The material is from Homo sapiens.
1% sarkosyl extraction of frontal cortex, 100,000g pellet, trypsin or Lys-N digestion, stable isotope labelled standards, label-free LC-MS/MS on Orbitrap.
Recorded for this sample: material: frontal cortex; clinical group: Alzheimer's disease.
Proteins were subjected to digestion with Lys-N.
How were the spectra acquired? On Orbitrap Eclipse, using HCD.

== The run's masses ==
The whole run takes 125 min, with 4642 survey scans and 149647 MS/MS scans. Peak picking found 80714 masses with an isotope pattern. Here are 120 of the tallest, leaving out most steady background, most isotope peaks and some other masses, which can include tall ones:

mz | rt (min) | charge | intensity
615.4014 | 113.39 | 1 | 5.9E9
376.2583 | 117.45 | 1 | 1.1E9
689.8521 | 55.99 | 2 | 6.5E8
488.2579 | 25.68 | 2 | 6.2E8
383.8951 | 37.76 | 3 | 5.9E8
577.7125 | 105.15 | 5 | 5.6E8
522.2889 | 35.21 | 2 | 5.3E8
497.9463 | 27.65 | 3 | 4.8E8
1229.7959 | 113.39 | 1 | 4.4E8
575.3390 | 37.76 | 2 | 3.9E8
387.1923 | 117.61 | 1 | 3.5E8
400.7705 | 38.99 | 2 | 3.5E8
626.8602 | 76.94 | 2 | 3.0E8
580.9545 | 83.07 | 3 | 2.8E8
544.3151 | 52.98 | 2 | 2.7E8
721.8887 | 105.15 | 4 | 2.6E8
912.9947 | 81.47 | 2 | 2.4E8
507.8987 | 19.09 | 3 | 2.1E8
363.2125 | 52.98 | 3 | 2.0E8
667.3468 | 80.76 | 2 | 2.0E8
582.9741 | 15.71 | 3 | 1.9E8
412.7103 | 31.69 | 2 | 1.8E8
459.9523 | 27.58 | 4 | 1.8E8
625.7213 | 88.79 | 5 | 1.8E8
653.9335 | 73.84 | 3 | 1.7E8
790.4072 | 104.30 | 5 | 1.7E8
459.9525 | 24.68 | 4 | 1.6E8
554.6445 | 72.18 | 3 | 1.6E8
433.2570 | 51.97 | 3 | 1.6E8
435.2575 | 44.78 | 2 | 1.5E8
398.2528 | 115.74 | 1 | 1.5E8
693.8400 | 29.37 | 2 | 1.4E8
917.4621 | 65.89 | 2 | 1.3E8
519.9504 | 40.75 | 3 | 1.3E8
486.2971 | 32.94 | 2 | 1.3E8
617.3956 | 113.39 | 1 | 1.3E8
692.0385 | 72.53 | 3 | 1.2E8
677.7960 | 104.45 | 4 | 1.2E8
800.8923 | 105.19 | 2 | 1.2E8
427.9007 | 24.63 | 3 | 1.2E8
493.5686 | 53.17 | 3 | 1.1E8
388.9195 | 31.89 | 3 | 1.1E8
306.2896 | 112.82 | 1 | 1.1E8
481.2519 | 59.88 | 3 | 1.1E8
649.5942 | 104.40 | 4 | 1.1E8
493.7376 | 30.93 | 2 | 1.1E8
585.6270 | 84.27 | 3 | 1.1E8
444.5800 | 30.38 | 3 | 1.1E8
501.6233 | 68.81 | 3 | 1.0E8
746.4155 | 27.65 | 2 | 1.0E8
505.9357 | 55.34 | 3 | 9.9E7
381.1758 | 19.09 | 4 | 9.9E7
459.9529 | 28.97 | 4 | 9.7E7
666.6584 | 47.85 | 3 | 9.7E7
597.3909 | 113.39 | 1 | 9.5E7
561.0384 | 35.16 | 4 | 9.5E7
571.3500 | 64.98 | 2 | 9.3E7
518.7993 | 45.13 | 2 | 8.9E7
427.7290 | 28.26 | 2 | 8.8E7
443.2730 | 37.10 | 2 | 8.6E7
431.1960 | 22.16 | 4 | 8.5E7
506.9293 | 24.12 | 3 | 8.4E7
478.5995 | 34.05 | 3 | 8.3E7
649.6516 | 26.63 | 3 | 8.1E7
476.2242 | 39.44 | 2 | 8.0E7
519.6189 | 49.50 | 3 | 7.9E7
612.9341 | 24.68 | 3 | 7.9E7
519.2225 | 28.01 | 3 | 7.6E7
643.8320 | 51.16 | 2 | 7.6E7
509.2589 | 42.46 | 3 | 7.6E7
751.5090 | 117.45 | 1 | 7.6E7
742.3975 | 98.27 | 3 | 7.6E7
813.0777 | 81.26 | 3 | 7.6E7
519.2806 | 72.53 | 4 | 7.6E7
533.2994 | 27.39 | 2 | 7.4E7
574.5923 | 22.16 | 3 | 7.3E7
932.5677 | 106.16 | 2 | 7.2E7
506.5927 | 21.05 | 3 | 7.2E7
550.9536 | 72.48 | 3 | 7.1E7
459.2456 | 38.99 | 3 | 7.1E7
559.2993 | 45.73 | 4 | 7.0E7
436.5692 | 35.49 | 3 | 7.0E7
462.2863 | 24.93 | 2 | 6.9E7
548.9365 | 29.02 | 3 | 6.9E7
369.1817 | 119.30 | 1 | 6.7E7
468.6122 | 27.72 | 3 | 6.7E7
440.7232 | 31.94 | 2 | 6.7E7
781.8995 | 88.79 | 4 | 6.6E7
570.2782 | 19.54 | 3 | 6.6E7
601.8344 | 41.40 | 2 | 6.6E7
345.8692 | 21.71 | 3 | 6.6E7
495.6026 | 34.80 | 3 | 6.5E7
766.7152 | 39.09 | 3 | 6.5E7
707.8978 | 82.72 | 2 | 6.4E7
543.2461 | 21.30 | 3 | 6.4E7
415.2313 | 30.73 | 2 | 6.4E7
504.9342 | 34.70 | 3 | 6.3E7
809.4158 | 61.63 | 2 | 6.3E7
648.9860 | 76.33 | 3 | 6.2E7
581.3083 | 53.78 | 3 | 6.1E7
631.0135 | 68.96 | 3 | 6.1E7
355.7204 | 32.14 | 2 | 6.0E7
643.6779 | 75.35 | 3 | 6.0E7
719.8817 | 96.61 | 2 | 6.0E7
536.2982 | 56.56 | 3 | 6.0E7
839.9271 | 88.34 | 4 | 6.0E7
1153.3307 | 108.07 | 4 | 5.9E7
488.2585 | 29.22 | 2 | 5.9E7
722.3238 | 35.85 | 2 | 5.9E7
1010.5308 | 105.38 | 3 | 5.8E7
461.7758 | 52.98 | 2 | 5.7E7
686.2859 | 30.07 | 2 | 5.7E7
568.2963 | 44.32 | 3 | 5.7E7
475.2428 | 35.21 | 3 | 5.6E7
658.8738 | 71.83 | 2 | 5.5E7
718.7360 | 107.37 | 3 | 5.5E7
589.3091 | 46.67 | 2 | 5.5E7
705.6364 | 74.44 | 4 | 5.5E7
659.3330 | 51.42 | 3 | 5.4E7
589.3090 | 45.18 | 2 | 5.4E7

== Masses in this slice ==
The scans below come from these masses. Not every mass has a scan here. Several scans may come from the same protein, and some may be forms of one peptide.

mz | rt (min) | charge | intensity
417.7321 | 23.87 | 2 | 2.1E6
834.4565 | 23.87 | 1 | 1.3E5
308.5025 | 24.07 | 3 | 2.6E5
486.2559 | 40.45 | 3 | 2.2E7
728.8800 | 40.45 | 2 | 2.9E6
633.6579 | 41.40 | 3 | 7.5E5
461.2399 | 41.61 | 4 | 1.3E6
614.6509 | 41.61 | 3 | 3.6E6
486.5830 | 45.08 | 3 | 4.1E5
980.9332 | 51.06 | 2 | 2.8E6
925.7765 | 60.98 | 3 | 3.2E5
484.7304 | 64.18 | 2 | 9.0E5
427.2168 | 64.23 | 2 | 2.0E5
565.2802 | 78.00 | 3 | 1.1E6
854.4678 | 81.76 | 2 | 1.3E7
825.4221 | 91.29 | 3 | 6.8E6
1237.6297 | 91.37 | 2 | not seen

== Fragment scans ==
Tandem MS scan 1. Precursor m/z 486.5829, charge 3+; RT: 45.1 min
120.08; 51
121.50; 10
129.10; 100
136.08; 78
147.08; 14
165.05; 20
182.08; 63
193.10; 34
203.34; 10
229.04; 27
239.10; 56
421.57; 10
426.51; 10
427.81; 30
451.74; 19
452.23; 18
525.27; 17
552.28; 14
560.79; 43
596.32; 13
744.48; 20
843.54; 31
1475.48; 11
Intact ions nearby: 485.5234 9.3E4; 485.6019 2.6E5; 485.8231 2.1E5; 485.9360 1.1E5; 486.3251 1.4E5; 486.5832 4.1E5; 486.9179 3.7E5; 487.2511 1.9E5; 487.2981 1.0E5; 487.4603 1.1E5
Possible identities:
* KSRVTQSN(deam)FAVGY [0.60]
* KSRVTQ(deam)SNFAVGY [0.25]
* something unlisted [0.15]
Localization is not certain.
Explained peaks, assuming the first:
120.08 Imm-F
136.08 Imm-Y
182.08 y(1)
239.10 y(2)
451.74 b(8)++
525.27 b(9)++
552.28 b(10)-NH3++
560.79 b(10)++

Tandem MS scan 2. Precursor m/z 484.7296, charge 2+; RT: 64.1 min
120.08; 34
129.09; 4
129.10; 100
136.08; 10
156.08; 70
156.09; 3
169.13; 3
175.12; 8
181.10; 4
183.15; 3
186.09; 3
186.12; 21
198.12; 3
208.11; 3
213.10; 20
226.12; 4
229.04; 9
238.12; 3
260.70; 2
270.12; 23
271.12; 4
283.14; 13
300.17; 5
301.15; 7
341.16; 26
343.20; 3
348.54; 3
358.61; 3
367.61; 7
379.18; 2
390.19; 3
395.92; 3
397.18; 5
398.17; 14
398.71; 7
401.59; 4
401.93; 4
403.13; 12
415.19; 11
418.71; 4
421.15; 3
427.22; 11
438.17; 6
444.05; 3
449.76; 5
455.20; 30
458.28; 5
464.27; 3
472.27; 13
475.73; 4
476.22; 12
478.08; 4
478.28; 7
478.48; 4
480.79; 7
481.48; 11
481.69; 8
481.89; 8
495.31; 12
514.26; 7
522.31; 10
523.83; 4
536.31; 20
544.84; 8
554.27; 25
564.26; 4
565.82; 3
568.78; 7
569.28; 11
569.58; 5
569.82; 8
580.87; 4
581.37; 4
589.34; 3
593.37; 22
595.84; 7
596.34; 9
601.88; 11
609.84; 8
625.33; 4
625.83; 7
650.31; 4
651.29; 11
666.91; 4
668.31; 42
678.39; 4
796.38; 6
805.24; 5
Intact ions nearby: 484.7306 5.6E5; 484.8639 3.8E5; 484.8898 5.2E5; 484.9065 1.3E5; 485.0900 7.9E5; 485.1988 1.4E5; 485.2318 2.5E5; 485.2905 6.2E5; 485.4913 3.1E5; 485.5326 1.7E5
Possible identities:
* DGKNVNAGGH [0.99]
Explained peaks:
156.08 y(1)
186.09 internal-AGG
213.10 y(2)
270.12 y(3)
283.14 b(3)-H2O
300.17 internal-GKN
301.15 b(3)
341.16 y(4)
390.19 y(8)-NH3++
397.18 b(4)-H2O
398.17 b(4)-NH3
398.71 y(8)++
415.19 b(4)
418.71 y(9)-NH3++
427.22 y(9)++
438.17 y(5)-NH3
455.20 y(5)
475.73 precursor-H2O++
476.22 precursor-NH3++
514.26 b(5)
554.27 y(6)
651.29 y(7)-NH3
668.31 y(7)

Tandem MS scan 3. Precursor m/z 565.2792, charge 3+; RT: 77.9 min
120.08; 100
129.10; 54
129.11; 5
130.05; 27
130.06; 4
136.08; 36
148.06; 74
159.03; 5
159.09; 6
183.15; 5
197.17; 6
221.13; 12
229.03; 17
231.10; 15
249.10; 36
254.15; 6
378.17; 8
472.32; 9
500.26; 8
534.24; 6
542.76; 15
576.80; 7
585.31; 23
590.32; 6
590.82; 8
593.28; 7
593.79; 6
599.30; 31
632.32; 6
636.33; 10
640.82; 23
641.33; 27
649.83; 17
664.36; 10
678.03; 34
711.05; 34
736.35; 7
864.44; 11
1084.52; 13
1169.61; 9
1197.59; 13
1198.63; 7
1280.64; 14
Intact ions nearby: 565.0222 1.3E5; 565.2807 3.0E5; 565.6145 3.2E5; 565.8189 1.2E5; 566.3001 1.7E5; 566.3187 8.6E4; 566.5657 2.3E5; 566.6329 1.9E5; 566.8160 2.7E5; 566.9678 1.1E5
Possible identities:
* KYRWTEYGLTFTE [0.99]
Explained peaks:
120.08 Imm-F
129.11 Imm-R
130.05 y(1)-H2O
136.08 Imm-Y
148.06 y(1)
159.09 Imm-W
231.10 y(2)-H2O
249.10 y(2)
378.17 y(3)-H2O
534.24 b(8)-NH3++
542.76 b(8)++
599.30 b(9)++
640.82 b(10)-H2O++
641.33 b(10)-NH3++
649.83 b(10)++
864.44 b(6)
1084.52 b(8)
1169.61 a(9)
1197.59 b(9)
1280.64 b(10)-H2O

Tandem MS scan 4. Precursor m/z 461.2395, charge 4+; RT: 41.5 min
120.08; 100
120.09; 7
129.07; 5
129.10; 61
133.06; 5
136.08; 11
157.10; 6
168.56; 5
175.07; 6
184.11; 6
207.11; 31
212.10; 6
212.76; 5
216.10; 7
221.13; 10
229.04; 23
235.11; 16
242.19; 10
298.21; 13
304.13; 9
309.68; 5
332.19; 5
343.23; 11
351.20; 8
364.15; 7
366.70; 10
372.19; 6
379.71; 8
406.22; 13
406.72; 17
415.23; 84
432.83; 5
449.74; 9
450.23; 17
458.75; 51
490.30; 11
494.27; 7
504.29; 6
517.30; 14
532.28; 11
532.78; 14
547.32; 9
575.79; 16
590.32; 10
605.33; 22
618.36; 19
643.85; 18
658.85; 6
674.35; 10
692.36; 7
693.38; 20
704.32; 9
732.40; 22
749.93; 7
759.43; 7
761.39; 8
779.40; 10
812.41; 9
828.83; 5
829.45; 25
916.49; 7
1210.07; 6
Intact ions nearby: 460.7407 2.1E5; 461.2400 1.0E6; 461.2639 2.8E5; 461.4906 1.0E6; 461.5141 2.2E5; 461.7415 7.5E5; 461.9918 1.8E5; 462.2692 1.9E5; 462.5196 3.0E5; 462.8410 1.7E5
Possible identities:
* KLTFDSSFSPNTGKKNA [0.99]
Explained peaks:
120.08 Imm-F
175.07 internal-SS
207.11 internal-SF-CO
212.10 internal-PN
216.10 internal-NT
235.11 internal-SF
242.19 b(2)
309.68 y(6)++
332.19 y(3)
343.23 b(3)
364.15 internal-TFD
366.70 y(7)++
406.22 y(8)-H2O++
406.72 y(8)-NH3++
415.23 y(8)++
449.74 y(9)-H2O++
450.23 y(9)-NH3++
458.75 y(9)++
490.30 b(4)
517.30 y(5)
532.28 y(10)++
532.78 y(10)++ isotope
575.79 y(11)++
605.33 b(5)
618.36 y(6)
674.35 b(6)-H2O
692.36 b(6)
732.40 y(7)
761.39 b(7)-H2O
779.40 b(7)
812.41 y(8)-NH3
829.45 y(8)
916.49 y(9)

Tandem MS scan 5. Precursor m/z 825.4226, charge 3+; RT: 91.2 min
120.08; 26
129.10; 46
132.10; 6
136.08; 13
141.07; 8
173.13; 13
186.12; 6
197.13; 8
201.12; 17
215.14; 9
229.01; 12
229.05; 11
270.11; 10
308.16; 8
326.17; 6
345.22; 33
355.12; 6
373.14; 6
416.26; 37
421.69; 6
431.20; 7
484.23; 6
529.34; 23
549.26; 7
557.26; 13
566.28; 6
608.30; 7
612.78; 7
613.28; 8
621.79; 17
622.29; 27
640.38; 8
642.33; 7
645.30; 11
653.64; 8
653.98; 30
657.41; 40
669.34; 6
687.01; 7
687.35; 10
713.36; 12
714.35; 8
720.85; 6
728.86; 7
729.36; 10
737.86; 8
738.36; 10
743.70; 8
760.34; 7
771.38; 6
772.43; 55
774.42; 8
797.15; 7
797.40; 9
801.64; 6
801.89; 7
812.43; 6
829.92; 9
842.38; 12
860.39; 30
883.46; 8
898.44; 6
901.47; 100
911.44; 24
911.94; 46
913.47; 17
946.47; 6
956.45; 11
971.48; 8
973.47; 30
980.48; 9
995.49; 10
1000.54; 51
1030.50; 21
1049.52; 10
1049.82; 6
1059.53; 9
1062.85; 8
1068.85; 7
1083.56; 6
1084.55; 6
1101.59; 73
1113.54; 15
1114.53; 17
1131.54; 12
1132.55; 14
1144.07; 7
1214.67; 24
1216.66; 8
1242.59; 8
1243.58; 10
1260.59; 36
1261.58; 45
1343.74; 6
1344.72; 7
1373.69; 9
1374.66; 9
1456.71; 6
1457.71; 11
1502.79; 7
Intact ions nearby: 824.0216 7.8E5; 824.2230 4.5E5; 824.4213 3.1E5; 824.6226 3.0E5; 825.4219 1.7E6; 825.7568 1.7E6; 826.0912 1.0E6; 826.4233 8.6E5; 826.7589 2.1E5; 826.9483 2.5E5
Possible identities:
* KWNTDNTLGTEITVEDQLARGL [0.99]
Explained peaks:
132.10 y(1)
173.13 internal-TV-CO
197.13 internal-TL-H2O
201.12 internal-TV
215.14 internal-TL
345.22 y(3)
355.12 internal-EDQ-H2O
373.14 internal-EDQ
416.26 y(4)
421.69 b(7)-H2O++
529.34 y(5)
557.26 b(10)-H2O++
566.28 b(10)++
621.79 b(11)-H2O++
622.29 b(11)-NH3++
640.38 y(6)-NH3
645.30 b(5)
657.41 y(6)
687.35 b(12)++
728.86 b(13)-H2O++
729.36 b(13)-NH3++
737.86 b(13)++
738.36 b(13)++ isotope
772.43 y(7)
842.38 b(7)-H2O
860.39 b(7)
883.46 y(8)-H2O
901.47 y(8)
956.45 b(8)-NH3
973.47 b(8)
1000.54 y(9)
1030.50 b(9)
1083.56 y(10)-H2O
1084.55 y(10)-NH3
1101.59 y(10)
1113.54 b(10)-H2O
1114.53 b(10)-NH3
1131.54 b(10)
1132.55 b(10) isotope
1214.67 y(11)
1242.59 b(11)-H2O
1243.58 b(11)-NH3
1260.59 b(11)
1261.58 b(11) isotope
1373.69 b(12)
1456.71 b(13)-H2O
1457.71 b(13)-NH3

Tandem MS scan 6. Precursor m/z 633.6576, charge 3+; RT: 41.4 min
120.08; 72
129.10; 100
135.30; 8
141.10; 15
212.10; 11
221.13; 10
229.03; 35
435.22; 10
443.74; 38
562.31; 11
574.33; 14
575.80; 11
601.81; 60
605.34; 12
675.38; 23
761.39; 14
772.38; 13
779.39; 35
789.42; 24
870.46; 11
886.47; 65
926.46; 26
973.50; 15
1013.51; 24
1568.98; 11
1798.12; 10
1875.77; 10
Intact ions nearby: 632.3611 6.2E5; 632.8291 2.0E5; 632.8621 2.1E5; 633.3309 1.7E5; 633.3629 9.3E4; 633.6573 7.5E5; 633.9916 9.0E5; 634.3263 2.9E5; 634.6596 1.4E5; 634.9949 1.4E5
Possible identities:
* KLTFDSSFSPNTGK(cam)KNA [0.20]
* KLTFDSSFSPNTGKK(cam)NA [0.20]
* something unlisted [0.60]
Localization is not certain.
Explained peaks, assuming the first:
120.08 Imm-F
212.10 internal-PN
435.22 y(8)-NH3++
443.74 y(8)++
574.33 y(5)
605.34 b(5)
675.38 y(6)
761.39 b(7)-H2O
772.38 y(7)-NH3
779.39 b(7)
789.42 y(7)
886.47 y(8)
926.46 b(8)
973.50 y(9)
1013.51 b(9)

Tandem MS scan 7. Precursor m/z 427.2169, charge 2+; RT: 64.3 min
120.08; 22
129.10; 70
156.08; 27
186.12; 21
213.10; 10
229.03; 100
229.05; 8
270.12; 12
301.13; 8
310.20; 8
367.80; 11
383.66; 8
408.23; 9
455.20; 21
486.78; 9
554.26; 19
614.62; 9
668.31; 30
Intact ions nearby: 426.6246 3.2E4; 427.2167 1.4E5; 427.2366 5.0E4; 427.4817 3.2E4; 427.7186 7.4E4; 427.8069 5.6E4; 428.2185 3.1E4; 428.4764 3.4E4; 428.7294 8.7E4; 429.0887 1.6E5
Relative to scan 2, this peptide measures about 115.03 Da lighter. Shared peaks include scan 2's y(1), y(2), y(3), y(5), y(6) and y(7). Moved by the same mass: that scan's b(3) to 186.12 (b(2) here).
Possible identities:
* GKNVNAGGH [0.99]
Explained peaks:
156.08 y(1)
186.12 b(2)
213.10 y(2)
270.12 y(3)
455.20 y(5)
554.26 y(6)
668.31 y(7)

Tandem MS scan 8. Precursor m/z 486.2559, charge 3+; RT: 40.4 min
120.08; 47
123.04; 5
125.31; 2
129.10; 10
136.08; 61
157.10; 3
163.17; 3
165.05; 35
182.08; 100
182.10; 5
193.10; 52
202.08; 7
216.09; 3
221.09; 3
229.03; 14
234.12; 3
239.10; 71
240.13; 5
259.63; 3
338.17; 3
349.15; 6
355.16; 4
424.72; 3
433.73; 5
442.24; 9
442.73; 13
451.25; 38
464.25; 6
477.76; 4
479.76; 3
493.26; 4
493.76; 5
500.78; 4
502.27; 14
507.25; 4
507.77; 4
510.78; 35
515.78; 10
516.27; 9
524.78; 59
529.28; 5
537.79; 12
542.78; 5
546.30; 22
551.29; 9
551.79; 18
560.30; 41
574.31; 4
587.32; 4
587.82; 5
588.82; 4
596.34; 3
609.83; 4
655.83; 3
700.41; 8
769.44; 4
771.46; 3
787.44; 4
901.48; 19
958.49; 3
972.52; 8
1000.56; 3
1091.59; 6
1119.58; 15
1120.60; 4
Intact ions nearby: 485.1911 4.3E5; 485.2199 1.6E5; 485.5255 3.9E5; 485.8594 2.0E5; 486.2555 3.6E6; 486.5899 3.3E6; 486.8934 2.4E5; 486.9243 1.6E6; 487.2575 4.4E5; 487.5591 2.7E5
Possible identities:
* KSRVTQSNFAVGY [0.99]
Explained peaks:
120.08 Imm-F
129.10 internal-VG-CO
136.08 Imm-Y
157.10 internal-VG
182.08 y(1)
202.08 internal-SN
221.09 y(2)-H2O
239.10 y(2)
338.17 y(3)
349.15 internal-SNF
442.24 b(8)-H2O++
442.73 b(8)-NH3++
451.25 b(8)++
515.78 b(9)-H2O++
516.27 b(9)-NH3++
524.78 b(9)++
551.29 b(10)-H2O++
551.79 b(10)-NH3++
560.30 b(10)++
609.83 b(11)++
700.41 b(6)
769.44 b(7)-H2O
787.44 b(7)
901.48 b(8)
1091.59 a(10)
1119.58 b(10)

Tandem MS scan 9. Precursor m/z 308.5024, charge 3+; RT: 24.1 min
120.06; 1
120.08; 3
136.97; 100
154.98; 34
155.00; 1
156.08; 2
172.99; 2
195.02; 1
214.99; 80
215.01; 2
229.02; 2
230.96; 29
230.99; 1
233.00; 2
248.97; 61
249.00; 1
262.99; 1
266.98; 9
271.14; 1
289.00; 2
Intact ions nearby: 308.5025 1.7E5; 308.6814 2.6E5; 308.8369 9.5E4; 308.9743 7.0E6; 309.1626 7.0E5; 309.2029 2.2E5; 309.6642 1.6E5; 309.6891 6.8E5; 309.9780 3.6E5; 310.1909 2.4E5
Possible identities:
* KSARDVFT [0.60]
* something unlisted [0.40]
Explained peaks:
120.06 y(1)
120.08 Imm-F
271.14 b(5)-NH3++

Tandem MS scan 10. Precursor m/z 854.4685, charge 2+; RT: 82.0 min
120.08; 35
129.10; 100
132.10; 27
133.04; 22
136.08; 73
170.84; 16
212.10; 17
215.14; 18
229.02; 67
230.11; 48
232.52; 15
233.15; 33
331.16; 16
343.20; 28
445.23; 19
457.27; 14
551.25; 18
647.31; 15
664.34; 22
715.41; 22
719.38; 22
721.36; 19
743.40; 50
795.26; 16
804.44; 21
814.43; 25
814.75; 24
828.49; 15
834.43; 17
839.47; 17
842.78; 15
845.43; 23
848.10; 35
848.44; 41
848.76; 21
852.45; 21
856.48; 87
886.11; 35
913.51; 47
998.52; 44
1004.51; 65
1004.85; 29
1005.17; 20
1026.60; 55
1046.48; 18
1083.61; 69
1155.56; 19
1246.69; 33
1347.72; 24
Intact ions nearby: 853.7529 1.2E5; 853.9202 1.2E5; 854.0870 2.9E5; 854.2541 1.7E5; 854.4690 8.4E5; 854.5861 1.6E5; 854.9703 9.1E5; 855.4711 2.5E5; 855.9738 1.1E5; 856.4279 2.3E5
Possible identities:
* KVNNSSLIGLGYTQTL [0.99]
Explained peaks:
132.10 y(1)
136.08 Imm-Y
212.10 internal-TQ-H2O
215.14 y(2)-H2O
230.11 internal-TQ
233.15 y(2)
343.20 y(3)-H2O
445.23 y(4)-NH3
457.27 b(9)++
664.34 y(6)-H2O
715.41 a(7)
743.40 b(7)
828.49 a(8)
834.43 y(8)-H2O
839.47 b(8)-NH3
852.45 y(8)
856.48 b(8)
913.51 b(9)
1026.60 b(10)
1083.61 b(11)
1246.69 b(12)
1347.72 b(13)

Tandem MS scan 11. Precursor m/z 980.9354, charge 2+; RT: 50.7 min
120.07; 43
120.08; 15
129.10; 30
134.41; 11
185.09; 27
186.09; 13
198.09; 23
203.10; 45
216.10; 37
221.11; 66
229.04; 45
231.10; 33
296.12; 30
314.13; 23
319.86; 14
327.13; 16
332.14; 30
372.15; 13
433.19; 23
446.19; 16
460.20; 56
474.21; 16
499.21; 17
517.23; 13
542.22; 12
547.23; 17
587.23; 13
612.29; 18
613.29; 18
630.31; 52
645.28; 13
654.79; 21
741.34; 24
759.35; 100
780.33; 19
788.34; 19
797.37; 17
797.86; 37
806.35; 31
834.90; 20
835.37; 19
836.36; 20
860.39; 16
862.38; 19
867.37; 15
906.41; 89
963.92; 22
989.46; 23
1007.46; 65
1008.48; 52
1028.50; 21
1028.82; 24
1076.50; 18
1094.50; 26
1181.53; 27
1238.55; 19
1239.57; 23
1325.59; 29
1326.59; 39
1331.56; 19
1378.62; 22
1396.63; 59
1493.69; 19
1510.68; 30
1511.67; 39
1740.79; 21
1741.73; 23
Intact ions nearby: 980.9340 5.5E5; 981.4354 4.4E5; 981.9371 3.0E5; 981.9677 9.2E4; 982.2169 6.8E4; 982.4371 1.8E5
Possible identities:
* KSEN(deam)GLEFTSSGSANTETT [0.98]
Explained peaks:
120.07 y(1)
120.08 Imm-F
186.09 internal-AN
198.09 internal-NT-H2O
203.10 y(2)-H2O
216.10 internal-NT
221.11 y(2)
231.10 internal-TE
332.14 y(3)-H2O
433.19 y(4)-H2O
446.19 internal-NTET
460.20 b(4)
499.21 b(5)-H2O
517.23 b(5)
547.23 y(5)-H2O
612.29 b(6)-H2O
613.29 b(6)-NH3
630.31 b(6)
654.79 b(13)-NH3++
741.34 b(7)-H2O
759.35 b(7)
780.33 y(8)
797.37 b(16)-H2O++
797.86 b(16)-NH3++
806.35 b(16)++
862.38 b(17)-NH3++
867.37 y(9)
906.41 b(8)
989.46 b(9)-H2O
1007.46 b(9)
1076.50 b(10)-H2O
1094.50 b(10)
1181.53 b(11)
1238.55 b(12)
1325.59 b(13)
1326.59 b(13) isotope
1331.56 y(13)
1378.62 b(14)-H2O
1396.63 b(14)
1510.68 b(15)
1511.67 b(15) isotope

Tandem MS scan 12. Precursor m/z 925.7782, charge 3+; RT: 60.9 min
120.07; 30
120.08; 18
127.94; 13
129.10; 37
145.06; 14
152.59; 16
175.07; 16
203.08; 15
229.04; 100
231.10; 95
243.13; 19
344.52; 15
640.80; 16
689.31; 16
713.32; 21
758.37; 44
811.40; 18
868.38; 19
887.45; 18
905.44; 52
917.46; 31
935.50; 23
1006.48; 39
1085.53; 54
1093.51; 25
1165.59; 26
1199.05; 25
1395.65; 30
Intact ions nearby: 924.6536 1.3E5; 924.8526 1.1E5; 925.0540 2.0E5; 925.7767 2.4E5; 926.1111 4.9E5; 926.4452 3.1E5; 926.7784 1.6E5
Possible identities:
* KSENGLEFTSSGSANTETTKVTGSLET [0.90]
Explained peaks:
120.07 y(1)
120.08 Imm-F
145.06 internal-SG
231.10 y(2)-H2O
243.13 internal-LE
689.31 b(14)-H2O++
758.37 b(7)
905.44 b(8)
935.50 y(9)
1006.48 b(9)
1093.51 b(10)
1165.59 y(11)
1199.05 b(24)-NH3++
1395.65 b(14)

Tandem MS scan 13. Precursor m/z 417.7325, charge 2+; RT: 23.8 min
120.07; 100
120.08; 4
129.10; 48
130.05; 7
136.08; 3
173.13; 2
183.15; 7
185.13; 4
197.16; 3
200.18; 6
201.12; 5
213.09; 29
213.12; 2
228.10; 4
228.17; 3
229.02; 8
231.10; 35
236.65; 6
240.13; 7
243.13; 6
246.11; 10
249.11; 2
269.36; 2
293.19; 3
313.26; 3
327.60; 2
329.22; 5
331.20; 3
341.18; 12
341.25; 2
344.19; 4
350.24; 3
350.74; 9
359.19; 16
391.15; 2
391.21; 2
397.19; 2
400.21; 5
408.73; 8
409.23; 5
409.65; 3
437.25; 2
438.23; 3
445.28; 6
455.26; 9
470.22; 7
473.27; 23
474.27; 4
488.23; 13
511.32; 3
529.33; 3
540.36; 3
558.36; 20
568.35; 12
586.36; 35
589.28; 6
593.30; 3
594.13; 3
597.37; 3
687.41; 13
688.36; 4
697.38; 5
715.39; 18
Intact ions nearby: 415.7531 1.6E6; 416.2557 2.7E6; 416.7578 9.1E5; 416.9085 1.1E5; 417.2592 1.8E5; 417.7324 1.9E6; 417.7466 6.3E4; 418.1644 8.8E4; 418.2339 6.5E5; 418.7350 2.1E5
Possible identities:
* KVTGSLET [0.99]
Explained peaks:
120.07 y(1)
173.13 internal-VT-CO
200.18 a(2)
201.12 internal-VT
228.10 internal-TGS-H2O
228.17 b(2)
231.10 y(2)-H2O
243.13 internal-LE
246.11 internal-TGS
249.11 y(2)
329.22 b(3)
359.19 internal-TGSL
445.28 a(5)
455.26 b(5)-H2O
473.27 b(5)
488.23 y(5)-H2O
558.36 a(6)
568.35 b(6)-H2O
586.36 b(6)
589.28 y(6)-H2O
687.41 a(7)
688.36 y(7)-H2O
697.38 b(7)-H2O
715.39 b(7)

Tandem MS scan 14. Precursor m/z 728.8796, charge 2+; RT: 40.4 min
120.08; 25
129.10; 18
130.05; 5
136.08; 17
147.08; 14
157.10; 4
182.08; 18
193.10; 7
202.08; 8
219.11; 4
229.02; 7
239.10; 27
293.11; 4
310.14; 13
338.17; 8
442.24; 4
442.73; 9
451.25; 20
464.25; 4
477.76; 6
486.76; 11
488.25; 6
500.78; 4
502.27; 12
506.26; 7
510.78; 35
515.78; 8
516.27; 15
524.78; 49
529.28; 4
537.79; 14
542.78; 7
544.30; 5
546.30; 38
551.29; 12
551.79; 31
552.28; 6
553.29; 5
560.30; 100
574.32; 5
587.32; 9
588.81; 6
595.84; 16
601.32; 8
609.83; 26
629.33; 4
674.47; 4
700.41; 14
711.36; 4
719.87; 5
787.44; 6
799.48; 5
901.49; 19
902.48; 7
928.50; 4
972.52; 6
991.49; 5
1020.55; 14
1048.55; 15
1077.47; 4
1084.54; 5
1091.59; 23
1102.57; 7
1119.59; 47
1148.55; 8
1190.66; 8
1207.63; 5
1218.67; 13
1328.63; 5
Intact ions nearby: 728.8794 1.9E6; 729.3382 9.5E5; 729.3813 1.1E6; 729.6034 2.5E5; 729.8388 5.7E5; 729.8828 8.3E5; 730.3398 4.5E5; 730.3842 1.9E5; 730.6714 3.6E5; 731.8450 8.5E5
Same neutral mass as scan 8, in a different charge state and at about the same time. The peaks in common include scan 8's b(8)++, b(9)++, b(10), b(10)++, b(11)++, y(1), y(2) and y(3).
Possible identities:
* KSRVTQSNFAVGY [0.99]
Explained peaks:
120.08 Imm-F
129.10 internal-VG-CO
136.08 Imm-Y
157.10 internal-VG
182.08 y(1)
202.08 internal-SN
219.11 internal-FA
239.10 y(2)
338.17 y(3)
442.24 b(8)-H2O++
442.73 b(8)-NH3++
451.25 b(8)++
515.78 b(9)-H2O++
516.27 b(9)-NH3++
524.78 b(9)++
551.29 b(10)-H2O++
551.79 b(10)-NH3++
560.30 b(10)++
601.32 b(11)-NH3++
609.83 b(11)++
629.33 b(12)-H2O++
700.41 b(6)
719.87 precursor-H2O++
787.44 b(7)
901.49 b(8)
1020.55 a(9)
1048.55 b(9)
1091.59 a(10)
1102.57 b(10)-NH3
1119.59 b(10)
1190.66 a(11)
1218.67 b(11)

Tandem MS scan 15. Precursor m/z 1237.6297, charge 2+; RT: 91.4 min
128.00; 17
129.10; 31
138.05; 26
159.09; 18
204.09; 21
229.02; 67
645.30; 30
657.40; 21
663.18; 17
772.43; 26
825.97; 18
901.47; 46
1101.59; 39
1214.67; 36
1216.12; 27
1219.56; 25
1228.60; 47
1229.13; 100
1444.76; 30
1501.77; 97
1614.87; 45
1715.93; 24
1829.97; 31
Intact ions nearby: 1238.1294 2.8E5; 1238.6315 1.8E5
Same neutral mass as scan 5, in a different charge state and at about the same time. Recurring here: scan 5's b(5), y(6), y(7), y(8), y(10) and y(11).
Possible identities:
* KWNTDNTLGTEITVEDQLARGL [0.90]
Explained peaks:
159.09 Imm-W
645.30 b(5)
657.40 y(6)
772.43 y(7)
901.47 y(8)
1101.59 y(10)
1214.67 y(11)
1229.13 precursor-NH3++
1444.76 y(13)
1501.77 y(14)
1614.87 y(15)
1715.93 y(16)
1829.97 y(17)

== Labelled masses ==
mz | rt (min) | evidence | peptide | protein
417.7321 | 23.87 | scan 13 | KVTGSLET | VDAC1
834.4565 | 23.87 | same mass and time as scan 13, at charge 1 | KVTGSLET | VDAC1
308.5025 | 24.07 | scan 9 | KSARDVFT (uncertain) | VDAC1, if the peptide is right
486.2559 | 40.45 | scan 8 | KSRVTQSNFAVGY | VDAC1
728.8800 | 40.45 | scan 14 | KSRVTQSNFAVGY | VDAC1
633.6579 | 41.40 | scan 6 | KLTFDSSFSPNTGK(cam)KNA (only a guess) | VDAC1, if the peptide is right
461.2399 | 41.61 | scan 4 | KLTFDSSFSPNTGKKNA | VDAC1
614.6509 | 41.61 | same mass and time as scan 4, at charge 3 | KLTFDSSFSPNTGKKNA | VDAC1
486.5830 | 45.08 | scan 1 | KSRVTQSN(deam)FAVGY (site uncertain) | VDAC1
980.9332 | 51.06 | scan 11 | KSEN(deam)GLEFTSSGSANTETT | VDAC1
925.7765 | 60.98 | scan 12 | KSENGLEFTSSGSANTETTKVTGSLET | VDAC1
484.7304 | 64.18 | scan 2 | DGKNVNAGGH | VDAC1
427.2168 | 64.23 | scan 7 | GKNVNAGGH | VDAC1
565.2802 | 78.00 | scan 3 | KYRWTEYGLTFTE | VDAC1
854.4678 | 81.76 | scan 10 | KVNNSSLIGLGYTQTL | VDAC1
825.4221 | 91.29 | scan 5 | KWNTDNTLGTEITVEDQLARGL | VDAC1
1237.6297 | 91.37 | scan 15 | KWNTDNTLGTEITVEDQLARGL | VDAC1

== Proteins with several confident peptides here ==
- Scans 1, 2, 3, 4, 5, 7, 8, 10, 11, 12, 13, 14 and 15: 10 peptides of Non-selective voltage-gated ion channel VDAC1 (VDAC1, P21796). These scans cover residues 34-112, 161-173, 236-251 and 264-273 of its 283 residues. Scans 6 and 9 may belong here too.